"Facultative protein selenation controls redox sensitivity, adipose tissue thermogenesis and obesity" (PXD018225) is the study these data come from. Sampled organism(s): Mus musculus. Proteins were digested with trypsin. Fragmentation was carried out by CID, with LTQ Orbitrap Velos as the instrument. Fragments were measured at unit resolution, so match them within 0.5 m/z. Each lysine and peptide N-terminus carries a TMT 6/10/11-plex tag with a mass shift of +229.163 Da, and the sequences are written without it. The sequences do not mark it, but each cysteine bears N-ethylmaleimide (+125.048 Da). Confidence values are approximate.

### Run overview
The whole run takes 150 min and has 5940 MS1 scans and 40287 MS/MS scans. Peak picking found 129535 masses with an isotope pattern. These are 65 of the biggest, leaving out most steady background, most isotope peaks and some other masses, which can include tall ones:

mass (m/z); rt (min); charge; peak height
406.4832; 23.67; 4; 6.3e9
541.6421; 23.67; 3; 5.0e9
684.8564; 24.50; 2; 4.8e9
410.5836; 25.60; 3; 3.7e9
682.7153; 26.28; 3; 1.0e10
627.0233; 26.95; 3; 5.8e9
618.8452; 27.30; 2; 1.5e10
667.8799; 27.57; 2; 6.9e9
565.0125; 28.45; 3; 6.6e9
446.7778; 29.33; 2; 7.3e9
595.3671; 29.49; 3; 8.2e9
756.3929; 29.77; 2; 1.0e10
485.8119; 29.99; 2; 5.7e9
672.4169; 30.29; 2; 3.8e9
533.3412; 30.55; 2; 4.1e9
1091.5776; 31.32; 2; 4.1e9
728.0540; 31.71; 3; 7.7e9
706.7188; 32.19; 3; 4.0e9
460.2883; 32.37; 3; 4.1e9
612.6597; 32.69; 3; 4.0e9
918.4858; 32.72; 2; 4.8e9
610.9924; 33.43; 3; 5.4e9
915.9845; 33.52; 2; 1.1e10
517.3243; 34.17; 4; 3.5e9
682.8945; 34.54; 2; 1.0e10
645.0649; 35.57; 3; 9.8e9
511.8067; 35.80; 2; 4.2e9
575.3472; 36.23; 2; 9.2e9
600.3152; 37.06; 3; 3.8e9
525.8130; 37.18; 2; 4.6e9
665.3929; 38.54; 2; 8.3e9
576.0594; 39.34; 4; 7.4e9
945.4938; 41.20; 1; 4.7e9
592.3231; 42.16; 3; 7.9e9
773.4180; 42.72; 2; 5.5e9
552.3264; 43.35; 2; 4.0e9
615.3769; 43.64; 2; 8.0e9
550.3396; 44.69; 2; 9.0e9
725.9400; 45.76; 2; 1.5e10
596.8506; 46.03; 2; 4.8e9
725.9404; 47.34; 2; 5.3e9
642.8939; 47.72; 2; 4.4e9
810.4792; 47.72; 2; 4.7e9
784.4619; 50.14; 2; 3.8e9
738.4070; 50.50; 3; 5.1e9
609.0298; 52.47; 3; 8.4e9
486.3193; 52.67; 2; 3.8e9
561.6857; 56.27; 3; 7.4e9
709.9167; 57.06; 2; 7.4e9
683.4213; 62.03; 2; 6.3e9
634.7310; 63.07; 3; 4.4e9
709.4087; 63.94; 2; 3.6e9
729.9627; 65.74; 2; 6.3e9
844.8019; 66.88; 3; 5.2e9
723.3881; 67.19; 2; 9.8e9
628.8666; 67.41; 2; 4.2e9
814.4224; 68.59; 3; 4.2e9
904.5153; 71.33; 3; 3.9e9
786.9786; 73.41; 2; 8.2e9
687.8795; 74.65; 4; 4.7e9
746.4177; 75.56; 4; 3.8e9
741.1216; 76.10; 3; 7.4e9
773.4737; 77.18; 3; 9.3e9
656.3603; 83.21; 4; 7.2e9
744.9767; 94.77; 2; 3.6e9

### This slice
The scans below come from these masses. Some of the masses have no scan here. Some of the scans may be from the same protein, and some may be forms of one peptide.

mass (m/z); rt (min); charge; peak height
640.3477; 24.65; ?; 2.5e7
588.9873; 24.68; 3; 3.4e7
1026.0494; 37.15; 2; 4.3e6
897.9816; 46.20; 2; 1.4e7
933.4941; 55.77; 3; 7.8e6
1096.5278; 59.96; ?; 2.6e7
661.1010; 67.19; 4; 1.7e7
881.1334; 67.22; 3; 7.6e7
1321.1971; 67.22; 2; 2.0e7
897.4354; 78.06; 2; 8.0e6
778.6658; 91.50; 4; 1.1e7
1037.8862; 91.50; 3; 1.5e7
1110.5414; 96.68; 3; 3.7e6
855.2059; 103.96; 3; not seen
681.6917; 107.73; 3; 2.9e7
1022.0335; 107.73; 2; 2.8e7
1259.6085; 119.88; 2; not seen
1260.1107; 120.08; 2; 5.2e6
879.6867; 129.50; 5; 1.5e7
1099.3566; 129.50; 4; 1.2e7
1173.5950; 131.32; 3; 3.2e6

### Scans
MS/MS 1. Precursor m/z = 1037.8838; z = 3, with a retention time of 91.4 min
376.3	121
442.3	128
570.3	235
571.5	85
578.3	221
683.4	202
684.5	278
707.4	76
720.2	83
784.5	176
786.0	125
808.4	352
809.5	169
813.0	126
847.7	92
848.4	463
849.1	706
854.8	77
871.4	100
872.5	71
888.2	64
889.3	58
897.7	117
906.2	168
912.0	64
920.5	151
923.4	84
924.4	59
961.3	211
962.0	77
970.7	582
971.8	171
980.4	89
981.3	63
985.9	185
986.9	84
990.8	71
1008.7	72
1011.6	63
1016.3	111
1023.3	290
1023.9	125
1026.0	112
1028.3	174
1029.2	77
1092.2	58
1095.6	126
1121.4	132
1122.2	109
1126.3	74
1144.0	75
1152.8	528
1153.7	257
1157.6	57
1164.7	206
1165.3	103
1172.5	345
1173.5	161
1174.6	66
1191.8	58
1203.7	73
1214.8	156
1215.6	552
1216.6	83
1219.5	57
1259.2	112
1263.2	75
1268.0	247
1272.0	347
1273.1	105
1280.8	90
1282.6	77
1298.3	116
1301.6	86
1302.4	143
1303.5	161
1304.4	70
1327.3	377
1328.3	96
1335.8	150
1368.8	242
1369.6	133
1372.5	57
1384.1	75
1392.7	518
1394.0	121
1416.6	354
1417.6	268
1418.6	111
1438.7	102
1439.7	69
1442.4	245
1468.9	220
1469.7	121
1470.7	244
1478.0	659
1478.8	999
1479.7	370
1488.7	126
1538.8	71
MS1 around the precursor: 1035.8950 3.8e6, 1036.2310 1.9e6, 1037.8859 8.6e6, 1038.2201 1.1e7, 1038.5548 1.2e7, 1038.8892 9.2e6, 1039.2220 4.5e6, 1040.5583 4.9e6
What it could be:
- VLQLTSWDEDAWASKDTEAMK, 0.99
Fragment ions: 376.3 is y1; 578.3 is y3; 707.4 is y4; 808.4 is y5; 923.4 is y6; 1280.8 is y7; 684.5 is y8++; 1438.7 is y9; 813.0 is y10++; 906.2 is y12++; 970.7 is y13++; 1028.3 is y14++; 1164.7 is y16++; 1215.6 is y17++; 1272.0 is y18++; 1335.8 is y19++; 1392.7 is y20++; 442.3 is b2; 570.3 is b3; 683.4 is b4; 784.5 is b5; 871.4 is b6; 1172.5 is b8; 1301.6 is b9; 1416.6 is b10; 1095.6 is b15++; 1152.8 is b16++; 1368.8 is b20++; 848.4 is y11++ or y18+++; 571.5 is b3 iso1; 809.5 is y5 iso1; 872.5 is b6 iso1; 924.4 is y6 iso1; 1173.5 is b8 iso1; 1417.6 is b10 iso1; 1439.7 is y9 iso1

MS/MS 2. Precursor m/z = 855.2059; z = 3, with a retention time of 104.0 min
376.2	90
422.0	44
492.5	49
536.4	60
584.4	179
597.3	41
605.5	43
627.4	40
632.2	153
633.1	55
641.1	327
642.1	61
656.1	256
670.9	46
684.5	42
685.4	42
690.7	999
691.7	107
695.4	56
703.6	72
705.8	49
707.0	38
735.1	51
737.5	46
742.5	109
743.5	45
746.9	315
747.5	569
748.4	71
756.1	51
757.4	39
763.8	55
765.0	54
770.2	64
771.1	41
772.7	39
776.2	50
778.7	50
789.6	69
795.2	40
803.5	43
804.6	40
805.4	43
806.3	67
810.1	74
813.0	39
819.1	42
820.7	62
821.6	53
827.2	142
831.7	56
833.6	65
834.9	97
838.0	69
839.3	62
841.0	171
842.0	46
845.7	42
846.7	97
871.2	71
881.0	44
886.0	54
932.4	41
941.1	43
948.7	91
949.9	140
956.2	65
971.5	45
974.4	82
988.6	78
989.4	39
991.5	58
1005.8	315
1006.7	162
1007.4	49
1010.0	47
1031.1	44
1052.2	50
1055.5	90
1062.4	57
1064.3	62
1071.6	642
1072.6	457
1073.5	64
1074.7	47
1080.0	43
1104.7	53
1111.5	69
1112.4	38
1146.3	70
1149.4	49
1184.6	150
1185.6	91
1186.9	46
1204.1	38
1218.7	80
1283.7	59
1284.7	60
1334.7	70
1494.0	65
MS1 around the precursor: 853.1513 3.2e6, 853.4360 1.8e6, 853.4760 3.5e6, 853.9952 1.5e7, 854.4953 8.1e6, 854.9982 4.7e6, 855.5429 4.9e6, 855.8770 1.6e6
What it could be:
- KLGIPVTIVLPEGTSVQVVR, 0.90
Fragment ions: 974.4 is y9; 1071.6 is y10; 1184.6 is y11; 1283.7 is y12; 641.1 is b8++; 690.7 is b9++; 747.5 is b10++; 584.4 is b7++ or y11-NH3++; 1072.6 is y10 iso1; 1185.6 is y11 iso1; 1284.7 is y12 iso1

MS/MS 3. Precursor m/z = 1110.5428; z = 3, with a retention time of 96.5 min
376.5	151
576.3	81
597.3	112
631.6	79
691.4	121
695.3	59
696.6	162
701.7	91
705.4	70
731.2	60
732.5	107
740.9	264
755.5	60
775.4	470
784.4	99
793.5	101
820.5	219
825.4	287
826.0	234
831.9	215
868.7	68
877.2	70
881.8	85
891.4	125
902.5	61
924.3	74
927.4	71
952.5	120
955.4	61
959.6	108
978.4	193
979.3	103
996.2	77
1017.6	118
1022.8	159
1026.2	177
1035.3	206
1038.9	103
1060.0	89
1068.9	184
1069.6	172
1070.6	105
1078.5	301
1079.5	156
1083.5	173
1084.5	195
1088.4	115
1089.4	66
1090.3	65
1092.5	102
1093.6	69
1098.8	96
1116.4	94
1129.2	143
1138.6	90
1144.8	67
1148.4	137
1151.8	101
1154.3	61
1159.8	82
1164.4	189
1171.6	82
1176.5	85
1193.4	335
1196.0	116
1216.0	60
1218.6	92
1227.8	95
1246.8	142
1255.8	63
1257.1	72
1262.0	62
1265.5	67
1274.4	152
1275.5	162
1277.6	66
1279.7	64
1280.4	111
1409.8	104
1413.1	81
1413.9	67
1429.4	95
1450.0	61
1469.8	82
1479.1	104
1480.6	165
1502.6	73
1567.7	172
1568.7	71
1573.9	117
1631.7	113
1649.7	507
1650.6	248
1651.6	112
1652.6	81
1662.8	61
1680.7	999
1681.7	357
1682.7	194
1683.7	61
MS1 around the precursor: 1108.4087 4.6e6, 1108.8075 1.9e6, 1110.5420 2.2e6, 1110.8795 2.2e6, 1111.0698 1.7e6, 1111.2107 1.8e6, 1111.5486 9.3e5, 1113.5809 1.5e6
What it could be:
- E(+14.02)EGSFTEGLSEASLPSGLMEGSAEDAEK, 0.45
- EE(+14.02)GSFTEGLSEASLPSGLMEGSAEDAEK, 0.40
Positional isomers that this scan does not fully resolve.
Fragment ions for the first candidate: 576.3 is y3; 691.4 is y4; 820.5 is y5; 891.4 is y6; 978.4 is y7; 1035.3 is y8; 1164.4 is y9; 1649.7 is y14; 825.4 is y14++; 881.8 is y15++; 1068.9 is y19++; 1218.6 is y22++; 1479.1 is y27++; 1193.4 is b9; 1280.4 is b10; 1480.6 is b12; 1567.7 is b13; 1680.7 is b14; 1083.5 is b19++; 1176.5 is b21++; 1255.8 is b23++; 1413.1 is b26++; 1277.6 is y10-H2O; 1631.7 is y14-H2O; 1662.8 is b14-H2O; 831.9 is b14-H2O++; 775.4 is b5-H2O or b13-H2O++; 979.3 is y7 iso1; 1568.7 is b13 iso1; 1650.6 is y14 iso1; 1681.7 is b14 iso1

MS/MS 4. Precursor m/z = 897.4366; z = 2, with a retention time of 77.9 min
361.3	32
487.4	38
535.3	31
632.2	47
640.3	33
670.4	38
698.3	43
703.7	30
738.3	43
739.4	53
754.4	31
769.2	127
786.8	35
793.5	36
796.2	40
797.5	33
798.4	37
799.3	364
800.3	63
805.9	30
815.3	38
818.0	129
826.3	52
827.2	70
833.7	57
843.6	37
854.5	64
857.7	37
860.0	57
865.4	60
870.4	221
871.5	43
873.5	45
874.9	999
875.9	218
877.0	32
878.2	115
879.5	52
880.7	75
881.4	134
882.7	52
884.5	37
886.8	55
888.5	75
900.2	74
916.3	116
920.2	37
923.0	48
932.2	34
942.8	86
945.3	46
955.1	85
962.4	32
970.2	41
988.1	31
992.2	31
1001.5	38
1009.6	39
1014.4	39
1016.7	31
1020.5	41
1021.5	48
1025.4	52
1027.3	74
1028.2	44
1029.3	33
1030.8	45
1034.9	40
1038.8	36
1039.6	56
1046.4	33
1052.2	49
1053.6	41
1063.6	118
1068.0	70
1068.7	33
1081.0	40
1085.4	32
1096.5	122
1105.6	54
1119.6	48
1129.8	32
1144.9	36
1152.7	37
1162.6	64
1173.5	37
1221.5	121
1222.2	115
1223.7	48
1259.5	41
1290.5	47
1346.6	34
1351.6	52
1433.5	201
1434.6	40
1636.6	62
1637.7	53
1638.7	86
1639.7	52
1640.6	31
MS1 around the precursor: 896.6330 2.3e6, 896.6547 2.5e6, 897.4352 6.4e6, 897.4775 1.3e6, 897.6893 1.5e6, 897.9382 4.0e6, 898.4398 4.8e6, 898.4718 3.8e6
What it could be:
- MSSYAFFVQTCR, 0.90
Fragment ions: 632.2 is y4; 878.2 is y6; 1025.4 is y7; 1096.5 is y8; 1259.5 is y9; 1346.6 is y10; 1433.5 is y11; 535.3 is b3; 698.3 is b4; 769.2 is b5; 916.3 is b6; 1063.6 is b7; 1162.6 is b8; 1290.5 is b9; 1434.6 is y11 iso1

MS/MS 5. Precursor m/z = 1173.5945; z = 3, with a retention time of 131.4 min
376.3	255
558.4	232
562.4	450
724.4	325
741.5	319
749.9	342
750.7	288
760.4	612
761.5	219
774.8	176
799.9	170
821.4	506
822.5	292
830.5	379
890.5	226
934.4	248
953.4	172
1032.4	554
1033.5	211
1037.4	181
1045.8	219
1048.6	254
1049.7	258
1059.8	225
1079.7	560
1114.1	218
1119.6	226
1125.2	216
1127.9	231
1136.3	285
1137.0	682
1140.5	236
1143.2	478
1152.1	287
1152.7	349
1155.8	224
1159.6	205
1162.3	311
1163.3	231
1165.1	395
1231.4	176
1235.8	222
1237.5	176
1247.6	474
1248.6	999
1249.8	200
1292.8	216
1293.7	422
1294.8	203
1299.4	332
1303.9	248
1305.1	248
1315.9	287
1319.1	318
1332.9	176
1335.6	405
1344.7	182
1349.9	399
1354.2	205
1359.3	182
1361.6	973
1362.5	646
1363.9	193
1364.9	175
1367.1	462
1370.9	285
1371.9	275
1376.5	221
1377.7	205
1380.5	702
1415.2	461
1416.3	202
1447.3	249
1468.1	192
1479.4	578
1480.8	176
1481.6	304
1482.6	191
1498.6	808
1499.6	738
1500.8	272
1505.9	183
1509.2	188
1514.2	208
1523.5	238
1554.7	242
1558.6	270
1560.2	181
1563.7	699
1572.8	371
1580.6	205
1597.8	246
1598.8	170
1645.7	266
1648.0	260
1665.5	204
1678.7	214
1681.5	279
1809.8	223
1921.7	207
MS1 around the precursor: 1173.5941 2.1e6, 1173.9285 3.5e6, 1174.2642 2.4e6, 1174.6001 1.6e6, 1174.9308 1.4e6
What it could be:
- TNISDEE(+14.02)SEQATEMLVHNAQNLMQSVK, 0.55
- TNISDE(+14.02)ESEQATEMLVHNAQNLMQSVK, 0.30
Positional isomers that this scan does not fully resolve.
Fragment ions for the first candidate: 376.3 is y1; 562.4 is y3; 821.4 is y5; 934.4 is y6; 1048.6 is y7; 1247.6 is y9; 1361.6 is y10; 1498.6 is y11; 749.9 is y11++; 1597.8 is y12; 1315.9 is y21++; 1380.5 is y22++; 1481.6 is y24++; 558.4 is b3; 760.4 is b5; 1032.4 is b7; 1119.6 is b8; 1248.6 is b9; 1376.5 is b10; 1921.7 is b15; 1079.7 is b17++; 1137.0 is b18++; 1349.9 is b22++; 1415.2 is b23++; 1479.4 is b24++; 1159.6 is y8-NH3; 1344.7 is y10-NH3; 1231.4 is b9-NH3; 830.5 is b13-H2O++; 761.5 is b5 iso1; 822.5 is y5 iso1; 1033.5 is b7 iso1; 1249.8 is b9 iso1; 1362.5 is y10 iso1; 1377.7 is b10 iso1; 1499.6 is y11 iso1; 1598.8 is y12 iso1

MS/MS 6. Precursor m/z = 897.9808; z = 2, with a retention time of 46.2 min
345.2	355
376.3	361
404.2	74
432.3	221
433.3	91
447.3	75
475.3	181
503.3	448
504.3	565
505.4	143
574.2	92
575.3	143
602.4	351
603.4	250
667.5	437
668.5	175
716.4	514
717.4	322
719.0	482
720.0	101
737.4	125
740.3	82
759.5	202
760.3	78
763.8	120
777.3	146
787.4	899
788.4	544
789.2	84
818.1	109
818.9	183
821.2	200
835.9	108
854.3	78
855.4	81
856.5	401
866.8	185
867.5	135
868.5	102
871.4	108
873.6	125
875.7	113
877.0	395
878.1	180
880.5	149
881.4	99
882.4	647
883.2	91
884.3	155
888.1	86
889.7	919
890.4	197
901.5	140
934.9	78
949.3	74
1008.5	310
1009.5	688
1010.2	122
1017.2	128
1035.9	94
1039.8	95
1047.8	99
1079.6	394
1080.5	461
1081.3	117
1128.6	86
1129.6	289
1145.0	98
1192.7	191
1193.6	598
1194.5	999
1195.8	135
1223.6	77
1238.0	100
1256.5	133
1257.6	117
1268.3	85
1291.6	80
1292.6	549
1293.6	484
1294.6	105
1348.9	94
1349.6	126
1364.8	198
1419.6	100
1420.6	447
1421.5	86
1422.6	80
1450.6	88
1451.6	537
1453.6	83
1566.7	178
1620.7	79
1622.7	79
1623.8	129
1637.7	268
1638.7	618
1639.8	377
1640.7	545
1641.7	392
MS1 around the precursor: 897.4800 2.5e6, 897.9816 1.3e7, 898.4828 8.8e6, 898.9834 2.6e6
What it could be:
- DSAVNAICYGAK, 0.99
Fragment ions: 376.3 is y1; 447.3 is y2; 504.3 is y3; 667.5 is y4; 1008.5 is y6; 1079.6 is y7; 1193.6 is y8; 1292.6 is y9; 345.2 is b1; 432.3 is b2; 503.3 is b3; 602.4 is b4; 716.4 is b5; 787.4 is b6; 1128.6 is b8; 1291.6 is b9; 1419.6 is b11; 404.2 is a2; 475.3 is a3; 574.2 is a4; 505.4 is y3 iso1; 668.5 is y4 iso1; 788.4 is b6 iso1; 1293.6 is y9 iso1

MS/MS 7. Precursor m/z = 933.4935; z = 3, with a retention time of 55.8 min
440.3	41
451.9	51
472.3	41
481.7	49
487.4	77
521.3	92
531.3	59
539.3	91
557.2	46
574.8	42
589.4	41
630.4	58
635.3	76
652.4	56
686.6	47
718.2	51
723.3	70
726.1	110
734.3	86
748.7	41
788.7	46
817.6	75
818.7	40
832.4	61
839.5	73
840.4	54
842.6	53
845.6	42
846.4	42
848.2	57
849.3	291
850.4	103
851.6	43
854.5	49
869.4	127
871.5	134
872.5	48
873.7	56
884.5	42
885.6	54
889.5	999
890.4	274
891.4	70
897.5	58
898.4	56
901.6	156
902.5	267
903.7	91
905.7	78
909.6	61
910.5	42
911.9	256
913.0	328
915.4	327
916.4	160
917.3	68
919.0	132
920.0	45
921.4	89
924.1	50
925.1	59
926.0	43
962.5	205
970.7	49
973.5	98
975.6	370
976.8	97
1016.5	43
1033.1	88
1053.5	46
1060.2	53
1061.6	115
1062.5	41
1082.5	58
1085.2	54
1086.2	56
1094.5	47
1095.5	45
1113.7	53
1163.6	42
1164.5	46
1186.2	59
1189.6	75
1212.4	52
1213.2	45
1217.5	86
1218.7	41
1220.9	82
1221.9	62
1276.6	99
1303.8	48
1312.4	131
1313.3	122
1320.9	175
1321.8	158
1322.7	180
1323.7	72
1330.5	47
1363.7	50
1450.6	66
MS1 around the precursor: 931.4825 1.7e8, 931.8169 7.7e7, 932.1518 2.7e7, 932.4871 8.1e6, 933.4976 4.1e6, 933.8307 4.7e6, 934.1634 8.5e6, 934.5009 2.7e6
What it could be:
- QNYVDLVSSLSSSSEAPSQ(+0.98)GKR, 0.95
Fragment ions: 589.4 is y3; 902.5 is y6; 973.5 is y7; 1189.6 is y9; 1276.6 is y10; 1363.7 is y11; 1450.6 is y12; 726.1 is y12++; 869.4 is y15++; 919.0 is y16++; 975.6 is y17++; 1033.1 is y18++; 1082.5 is y19++; 1220.9 is y21++; 472.3 is b2; 635.3 is b3; 734.3 is b4; 849.3 is b5; 962.5 is b6; 1061.6 is b7; 913.0 is b15++; 832.4 is b5-NH3; 850.4 is b5 iso1; 1062.5 is b7 iso1

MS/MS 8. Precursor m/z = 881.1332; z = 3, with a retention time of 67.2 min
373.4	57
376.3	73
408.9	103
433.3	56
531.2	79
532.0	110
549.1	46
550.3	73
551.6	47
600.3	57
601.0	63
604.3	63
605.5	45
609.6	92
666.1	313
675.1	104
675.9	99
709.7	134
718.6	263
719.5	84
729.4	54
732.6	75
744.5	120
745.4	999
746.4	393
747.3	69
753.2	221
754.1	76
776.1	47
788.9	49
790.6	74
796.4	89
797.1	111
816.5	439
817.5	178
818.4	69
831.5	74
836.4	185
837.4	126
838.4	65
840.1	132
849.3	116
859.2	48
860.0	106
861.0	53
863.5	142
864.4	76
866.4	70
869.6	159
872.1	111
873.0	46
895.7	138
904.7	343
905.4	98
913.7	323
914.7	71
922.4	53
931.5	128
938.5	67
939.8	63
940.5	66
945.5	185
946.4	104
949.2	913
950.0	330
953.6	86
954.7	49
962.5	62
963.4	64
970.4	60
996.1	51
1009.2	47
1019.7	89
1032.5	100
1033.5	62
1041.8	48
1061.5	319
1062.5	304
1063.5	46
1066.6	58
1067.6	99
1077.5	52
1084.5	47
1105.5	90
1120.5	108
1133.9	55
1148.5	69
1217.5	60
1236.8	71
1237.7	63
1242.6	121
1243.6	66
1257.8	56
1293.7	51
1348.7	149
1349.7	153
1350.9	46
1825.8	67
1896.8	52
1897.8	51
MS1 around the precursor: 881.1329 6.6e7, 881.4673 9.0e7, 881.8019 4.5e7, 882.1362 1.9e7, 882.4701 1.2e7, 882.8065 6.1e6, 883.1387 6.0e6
Against scan 7, this peptide measures about 157.08 Da lighter. Recurring here: scan 7's b6 and b7. Shifted by that mass: scan 7's y6 to 745.4 (y5 here), y7 to 816.5 (y6 here), y9 to 1032.5 (y8 here), y12 to 1293.7 (y11 here).
What it could be:
- QNYVDLVSSLSSSSEAPSQGK, 0.99
Fragment ions: 376.3 is y1; 433.3 is y2; 745.4 is y5; 373.4 is y5++; 816.5 is y6; 408.9 is y6++; 945.5 is y7; 1032.5 is y8; 1293.7 is y11; 962.5 is b6; 1061.5 is b7; 1148.5 is b8; 1348.7 is b10; 675.1 is b10++; 718.6 is b11++; 1825.8 is b15; 913.7 is b15++; 1896.8 is b16; 949.2 is b16++; 1105.5 is b19++; 666.1 is b10-H2O++; 796.4 is b13-H2O++; 904.7 is b15-H2O++; 840.1 is b14-H2O++ or y15++; 849.3 is b14++ or b5; 746.4 is y5 iso1; 817.5 is y6 iso1; 946.4 is y7 iso1; 1033.5 is y8 iso1; 1349.7 is b10 iso1; 1897.8 is b16 iso1

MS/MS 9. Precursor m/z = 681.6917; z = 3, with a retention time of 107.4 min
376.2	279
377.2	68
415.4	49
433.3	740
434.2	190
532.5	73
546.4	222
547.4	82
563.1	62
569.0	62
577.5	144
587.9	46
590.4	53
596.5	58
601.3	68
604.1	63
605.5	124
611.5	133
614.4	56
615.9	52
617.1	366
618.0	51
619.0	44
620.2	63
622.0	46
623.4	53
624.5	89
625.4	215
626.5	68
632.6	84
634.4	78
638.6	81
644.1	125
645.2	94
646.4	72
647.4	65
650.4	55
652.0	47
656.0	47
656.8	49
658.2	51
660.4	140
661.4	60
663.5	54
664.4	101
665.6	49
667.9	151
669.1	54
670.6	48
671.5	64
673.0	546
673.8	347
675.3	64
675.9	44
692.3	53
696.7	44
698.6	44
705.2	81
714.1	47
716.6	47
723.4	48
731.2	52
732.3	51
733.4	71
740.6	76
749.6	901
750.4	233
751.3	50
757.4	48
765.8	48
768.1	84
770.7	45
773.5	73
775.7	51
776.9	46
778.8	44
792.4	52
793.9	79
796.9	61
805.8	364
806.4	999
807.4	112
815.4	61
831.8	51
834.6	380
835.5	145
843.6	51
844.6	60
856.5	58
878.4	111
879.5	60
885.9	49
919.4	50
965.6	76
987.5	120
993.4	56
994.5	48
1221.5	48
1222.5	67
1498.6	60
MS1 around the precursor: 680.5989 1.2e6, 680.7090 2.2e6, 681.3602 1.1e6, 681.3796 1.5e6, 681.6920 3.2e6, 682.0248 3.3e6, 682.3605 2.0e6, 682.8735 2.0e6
What it could be:
- SFLTAEDCFELGK, 0.99
Fragment ions: 376.2 is y1; 433.3 is y2; 546.4 is y3; 577.5 is b3; 878.4 is b6; 993.4 is b7; 1221.5 is b8; 611.5 is b8++; 805.8 is b11++; 834.6 is b12++; 660.4 is b4-H2O; 749.6 is b10++ or b5; 377.2 is y1 iso1; 434.2 is y2 iso1; 547.4 is y3 iso1; 661.4 is b4-H2O iso1; 879.5 is b6 iso1

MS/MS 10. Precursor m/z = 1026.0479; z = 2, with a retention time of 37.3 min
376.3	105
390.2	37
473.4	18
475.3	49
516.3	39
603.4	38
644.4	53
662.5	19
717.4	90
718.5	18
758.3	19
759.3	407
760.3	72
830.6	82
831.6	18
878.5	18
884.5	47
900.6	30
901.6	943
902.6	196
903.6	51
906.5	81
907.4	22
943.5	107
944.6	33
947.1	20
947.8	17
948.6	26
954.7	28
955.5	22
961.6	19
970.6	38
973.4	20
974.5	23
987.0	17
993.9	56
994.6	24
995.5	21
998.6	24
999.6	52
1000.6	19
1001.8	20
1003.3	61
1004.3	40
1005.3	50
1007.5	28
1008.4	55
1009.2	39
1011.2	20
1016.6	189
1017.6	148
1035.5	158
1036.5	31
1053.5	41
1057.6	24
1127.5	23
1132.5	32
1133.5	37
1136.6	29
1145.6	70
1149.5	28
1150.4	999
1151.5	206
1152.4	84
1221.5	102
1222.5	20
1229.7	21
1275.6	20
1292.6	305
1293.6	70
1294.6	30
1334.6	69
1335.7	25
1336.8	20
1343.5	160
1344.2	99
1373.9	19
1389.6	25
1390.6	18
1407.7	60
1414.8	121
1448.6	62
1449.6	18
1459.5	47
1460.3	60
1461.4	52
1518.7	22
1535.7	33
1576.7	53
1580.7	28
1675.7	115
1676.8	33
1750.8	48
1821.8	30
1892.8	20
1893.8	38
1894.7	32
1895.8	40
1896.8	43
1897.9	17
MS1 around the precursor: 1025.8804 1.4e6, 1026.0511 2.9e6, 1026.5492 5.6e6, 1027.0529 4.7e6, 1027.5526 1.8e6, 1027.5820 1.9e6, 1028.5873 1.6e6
What it could be:
- ASQQDFEN(+0.98)ALNQVK, 0.99
Fragment ions: 376.3 is y1; 475.3 is y2; 603.4 is y3; 717.4 is y4; 830.6 is y5; 901.6 is y6; 1016.6 is y7; 1145.6 is y8; 1292.6 is y9; 1407.7 is y10; 1535.7 is y11; 1750.8 is y13; 516.3 is b3; 644.4 is b4; 759.3 is b5; 906.5 is b6; 1035.5 is b7; 1150.4 is b8; 1221.5 is b9; 1334.6 is b10; 1448.6 is b11; 1576.7 is b12; 1675.7 is b13; 884.5 is y6-NH3; 998.6 is y7-H2O; 999.6 is y7-NH3; 1127.5 is y8-H2O; 1275.6 is y9-NH3; 1389.6 is y10-H2O; 1518.7 is y11-NH3; 1132.5 is b8-H2O; 1133.5 is b8-NH3; 1007.5 is a7; 718.5 is y4 iso1; 760.3 is b5 iso1; 831.6 is y5 iso1; 902.6 is y6 iso1; 907.4 is b6 iso1; 1000.6 is y7-NH3 iso1; 1017.6 is y7 iso1; 1036.5 is b7 iso1; 1151.5 is b8 iso1; 1222.5 is b9 iso1; 1293.6 is y9 iso1; 1335.7 is b10 iso1; 1449.6 is b11 iso1; 1676.8 is b13 iso1

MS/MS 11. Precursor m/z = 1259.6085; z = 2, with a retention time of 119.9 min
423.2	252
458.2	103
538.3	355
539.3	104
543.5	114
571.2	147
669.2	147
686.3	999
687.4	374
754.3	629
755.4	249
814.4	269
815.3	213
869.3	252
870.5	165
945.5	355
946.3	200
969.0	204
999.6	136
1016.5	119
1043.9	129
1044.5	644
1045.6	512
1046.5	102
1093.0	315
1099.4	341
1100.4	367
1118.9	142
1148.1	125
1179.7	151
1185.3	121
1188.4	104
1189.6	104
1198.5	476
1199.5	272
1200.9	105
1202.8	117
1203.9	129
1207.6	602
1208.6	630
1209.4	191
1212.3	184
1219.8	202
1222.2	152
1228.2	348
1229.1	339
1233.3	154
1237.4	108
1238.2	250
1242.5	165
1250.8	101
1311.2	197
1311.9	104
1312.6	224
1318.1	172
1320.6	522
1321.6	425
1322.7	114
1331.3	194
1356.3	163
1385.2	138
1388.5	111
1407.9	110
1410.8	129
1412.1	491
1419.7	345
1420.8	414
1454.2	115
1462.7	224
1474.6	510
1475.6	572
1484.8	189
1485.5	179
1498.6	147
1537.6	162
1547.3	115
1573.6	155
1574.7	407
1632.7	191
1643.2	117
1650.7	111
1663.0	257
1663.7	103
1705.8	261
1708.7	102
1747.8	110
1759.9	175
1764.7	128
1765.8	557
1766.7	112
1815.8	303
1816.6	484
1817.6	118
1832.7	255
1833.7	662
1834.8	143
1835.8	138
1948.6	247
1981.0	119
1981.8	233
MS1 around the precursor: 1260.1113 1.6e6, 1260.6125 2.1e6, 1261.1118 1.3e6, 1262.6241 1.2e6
What it could be:
- NNIDQMVYIVTEDTDDFTR, 0.99
Fragment ions: 423.2 is y3; 538.3 is y4; 754.3 is y6; 869.3 is y7; 1099.4 is y9; 1198.5 is y10; 1474.6 is y12; 1573.6 is y13; 1832.7 is y15; 458.2 is b2; 571.2 is b3; 686.3 is b4; 814.4 is b5; 945.5 is b6; 1044.5 is b7; 1207.6 is b8; 1320.6 is b9; 1419.7 is b10; 1981.0 is b15; 1632.7 is b12-NH3; 1747.8 is b13-NH3; 1016.5 is a7; 1250.8 is p-H2O++; 539.3 is y4 iso1; 687.4 is b4 iso1; 755.4 is y6 iso1; 870.5 is y7 iso1; 946.3 is b6 iso1; 1045.6 is b7 iso1; 1199.5 is y10 iso1; 1321.6 is b9 iso1; 1475.6 is y12 iso1

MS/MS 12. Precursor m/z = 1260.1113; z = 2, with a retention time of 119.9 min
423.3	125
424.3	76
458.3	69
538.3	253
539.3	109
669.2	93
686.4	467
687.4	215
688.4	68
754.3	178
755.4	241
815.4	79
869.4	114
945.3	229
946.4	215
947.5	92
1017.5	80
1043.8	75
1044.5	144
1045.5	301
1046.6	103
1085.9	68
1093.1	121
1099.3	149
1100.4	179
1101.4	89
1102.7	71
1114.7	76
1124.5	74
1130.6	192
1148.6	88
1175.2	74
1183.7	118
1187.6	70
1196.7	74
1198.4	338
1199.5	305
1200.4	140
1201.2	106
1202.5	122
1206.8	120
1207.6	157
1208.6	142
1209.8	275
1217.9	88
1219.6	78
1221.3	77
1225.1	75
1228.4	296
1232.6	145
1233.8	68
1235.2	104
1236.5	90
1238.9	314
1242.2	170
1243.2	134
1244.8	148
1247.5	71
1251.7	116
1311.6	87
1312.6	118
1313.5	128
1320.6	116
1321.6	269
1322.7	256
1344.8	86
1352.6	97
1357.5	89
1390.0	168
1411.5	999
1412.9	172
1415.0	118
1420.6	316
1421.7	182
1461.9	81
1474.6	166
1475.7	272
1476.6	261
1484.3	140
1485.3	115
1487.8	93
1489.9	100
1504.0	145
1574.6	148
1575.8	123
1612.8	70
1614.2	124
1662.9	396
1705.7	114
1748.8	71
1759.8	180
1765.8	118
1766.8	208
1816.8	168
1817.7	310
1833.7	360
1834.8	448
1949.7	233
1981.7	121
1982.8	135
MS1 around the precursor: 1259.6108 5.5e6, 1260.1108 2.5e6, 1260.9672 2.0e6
Relative to scan 11, the neutral mass is about 1.01 Da heavier. Shared peaks include that scan's b4, y3, y4, y6, y7, y9, y10 and y12.
What it could be:
- NNIDQ(+0.98)MVYIVTEDTDDFTR, 0.85
Fragment ions: 423.3 is y3; 538.3 is y4; 754.3 is y6; 869.4 is y7; 1099.3 is y9; 1198.4 is y10; 1311.6 is y11; 1474.6 is y12; 1833.7 is y15; 458.3 is b2; 686.4 is b4; 815.4 is b5; 1045.5 is b7; 1321.6 is b9; 1420.6 is b10; 1765.8 is b13; 1981.7 is b15; 1816.8 is y15-NH3; 669.2 is b4-NH3; 1748.8 is b13-NH3; 1017.5 is a7; 539.3 is y4 iso1; 687.4 is b4 iso1; 1046.6 is b7 iso1; 1199.5 is y10 iso1; 1322.7 is b9 iso1; 1421.7 is b10 iso1; 1834.8 is y15 iso1; 1982.8 is b15 iso1

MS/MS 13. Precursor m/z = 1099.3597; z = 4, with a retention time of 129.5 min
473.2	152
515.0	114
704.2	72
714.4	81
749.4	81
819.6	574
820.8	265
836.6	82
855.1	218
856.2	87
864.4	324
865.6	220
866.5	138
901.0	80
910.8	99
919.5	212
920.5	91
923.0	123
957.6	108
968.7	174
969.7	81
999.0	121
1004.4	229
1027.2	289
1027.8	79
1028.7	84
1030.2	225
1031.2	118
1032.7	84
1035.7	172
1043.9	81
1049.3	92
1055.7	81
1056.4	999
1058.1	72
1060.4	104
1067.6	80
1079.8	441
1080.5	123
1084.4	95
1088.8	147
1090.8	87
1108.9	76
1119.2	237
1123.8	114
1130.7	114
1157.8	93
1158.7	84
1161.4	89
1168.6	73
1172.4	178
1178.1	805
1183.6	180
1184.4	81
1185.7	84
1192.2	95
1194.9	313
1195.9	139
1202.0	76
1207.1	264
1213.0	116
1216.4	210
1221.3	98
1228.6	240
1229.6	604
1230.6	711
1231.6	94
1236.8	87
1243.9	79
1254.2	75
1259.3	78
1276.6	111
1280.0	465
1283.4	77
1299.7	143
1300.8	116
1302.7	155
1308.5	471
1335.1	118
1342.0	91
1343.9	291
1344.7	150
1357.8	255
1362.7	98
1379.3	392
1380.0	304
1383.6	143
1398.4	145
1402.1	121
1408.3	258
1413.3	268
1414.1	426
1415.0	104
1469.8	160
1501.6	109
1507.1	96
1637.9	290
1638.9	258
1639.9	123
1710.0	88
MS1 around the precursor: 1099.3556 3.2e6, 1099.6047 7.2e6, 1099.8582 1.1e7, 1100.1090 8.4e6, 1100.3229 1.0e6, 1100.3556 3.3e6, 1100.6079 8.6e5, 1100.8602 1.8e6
What it could be:
- QDYIDYSDSGKNTLVTEAVQAPQLAAEAVNVIKR, 0.99
Fragment ions: 957.6 is y6; 1028.7 is y7; 515.0 is y7++; 1157.8 is y8; 1228.6 is y9; 1299.7 is y10; 1637.9 is y13; 819.6 is y13++; 855.1 is y14++; 968.7 is y16++; 1004.4 is y17++; 1119.2 is y19++; 1168.6 is y20++; 1308.5 is y32+++; 473.2 is b2; 749.4 is b4; 864.4 is b5; 1229.6 is b8; 923.0 is b12++; 1030.2 is b14++; 1079.8 is b15++; 1194.9 is b17++; 1230.6 is b18++; 1280.0 is b19++; 1343.9 is b20++; 1379.3 is b21++; 1158.7 is y8 iso1; 1300.8 is y10 iso1; 1638.9 is y13 iso1

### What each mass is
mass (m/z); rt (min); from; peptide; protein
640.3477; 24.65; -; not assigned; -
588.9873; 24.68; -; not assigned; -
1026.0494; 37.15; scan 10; ASQQDFEN(+0.98)ALNQVK; Eci2
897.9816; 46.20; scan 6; DSAVNAICYGAK; Dkc1
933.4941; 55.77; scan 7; QNYVDLVSSLSSSSEAPSQ(+0.98)GKR; Eci2
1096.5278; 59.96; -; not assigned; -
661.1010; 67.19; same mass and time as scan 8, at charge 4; QNYVDLVSSLSSSSEAPSQGK; Eci2
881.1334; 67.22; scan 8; QNYVDLVSSLSSSSEAPSQGK; Eci2
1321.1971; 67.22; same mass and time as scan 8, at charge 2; QNYVDLVSSLSSSSEAPSQGK; Eci2
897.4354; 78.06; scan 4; MSSYAFFVQTCR; Hmgb1 (or a close relative)
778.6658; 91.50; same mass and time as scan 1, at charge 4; VLQLTSWDEDAWASKDTEAMK; Vcl
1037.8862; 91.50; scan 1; VLQLTSWDEDAWASKDTEAMK; Vcl
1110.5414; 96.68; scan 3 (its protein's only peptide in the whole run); E(+14.02)EGSFTEGLSEASLPSGLMEGSAEDAEK (site uncertain); Cavin2 (rests on one peptide)
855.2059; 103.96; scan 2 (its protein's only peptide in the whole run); KLGIPVTIVLPEGTSVQVVR; Sdsl (rests on one peptide)
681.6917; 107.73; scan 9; SFLTAEDCFELGK; P4ha1
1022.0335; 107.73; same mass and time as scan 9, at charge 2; SFLTAEDCFELGK; P4ha1
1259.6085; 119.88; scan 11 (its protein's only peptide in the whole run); NNIDQMVYIVTEDTDDFTR; Plscr4 (rests on one peptide)
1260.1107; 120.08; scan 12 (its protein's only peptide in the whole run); NNIDQ(+0.98)MVYIVTEDTDDFTR; Plscr4 (rests on one peptide)
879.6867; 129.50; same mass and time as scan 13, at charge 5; QDYIDYSDSGKNTLVTEAVQAPQLAAEAVNVIKR; Dkc1
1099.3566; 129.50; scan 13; QDYIDYSDSGKNTLVTEAVQAPQLAAEAVNVIKR; Dkc1
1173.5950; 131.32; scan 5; TNISDEE(+14.02)SEQATEMLVHNAQNLMQSVK (site uncertain); Vcl

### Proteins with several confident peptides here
- Scans 1 and 5: 2 peptides of Vinculin (Vcl, Q64727). These scans cover residues 247-267 and 1009-1035 of its 1066 residues.
- Scans 6 and 13: 2 peptides of H/ACA ribonucleoprotein complex subunit DKC1 (Dkc1, Q9ESX5). These scans cover residues 303-314 and 414-447 of its 509 residues.
- Scans 7, 8 and 10: 3 peptides of Enoyl-CoA delta isomerase 2 (Eci2, Q9WUR2). These scans cover residues 36-49 and 107-128 of its 391 residues.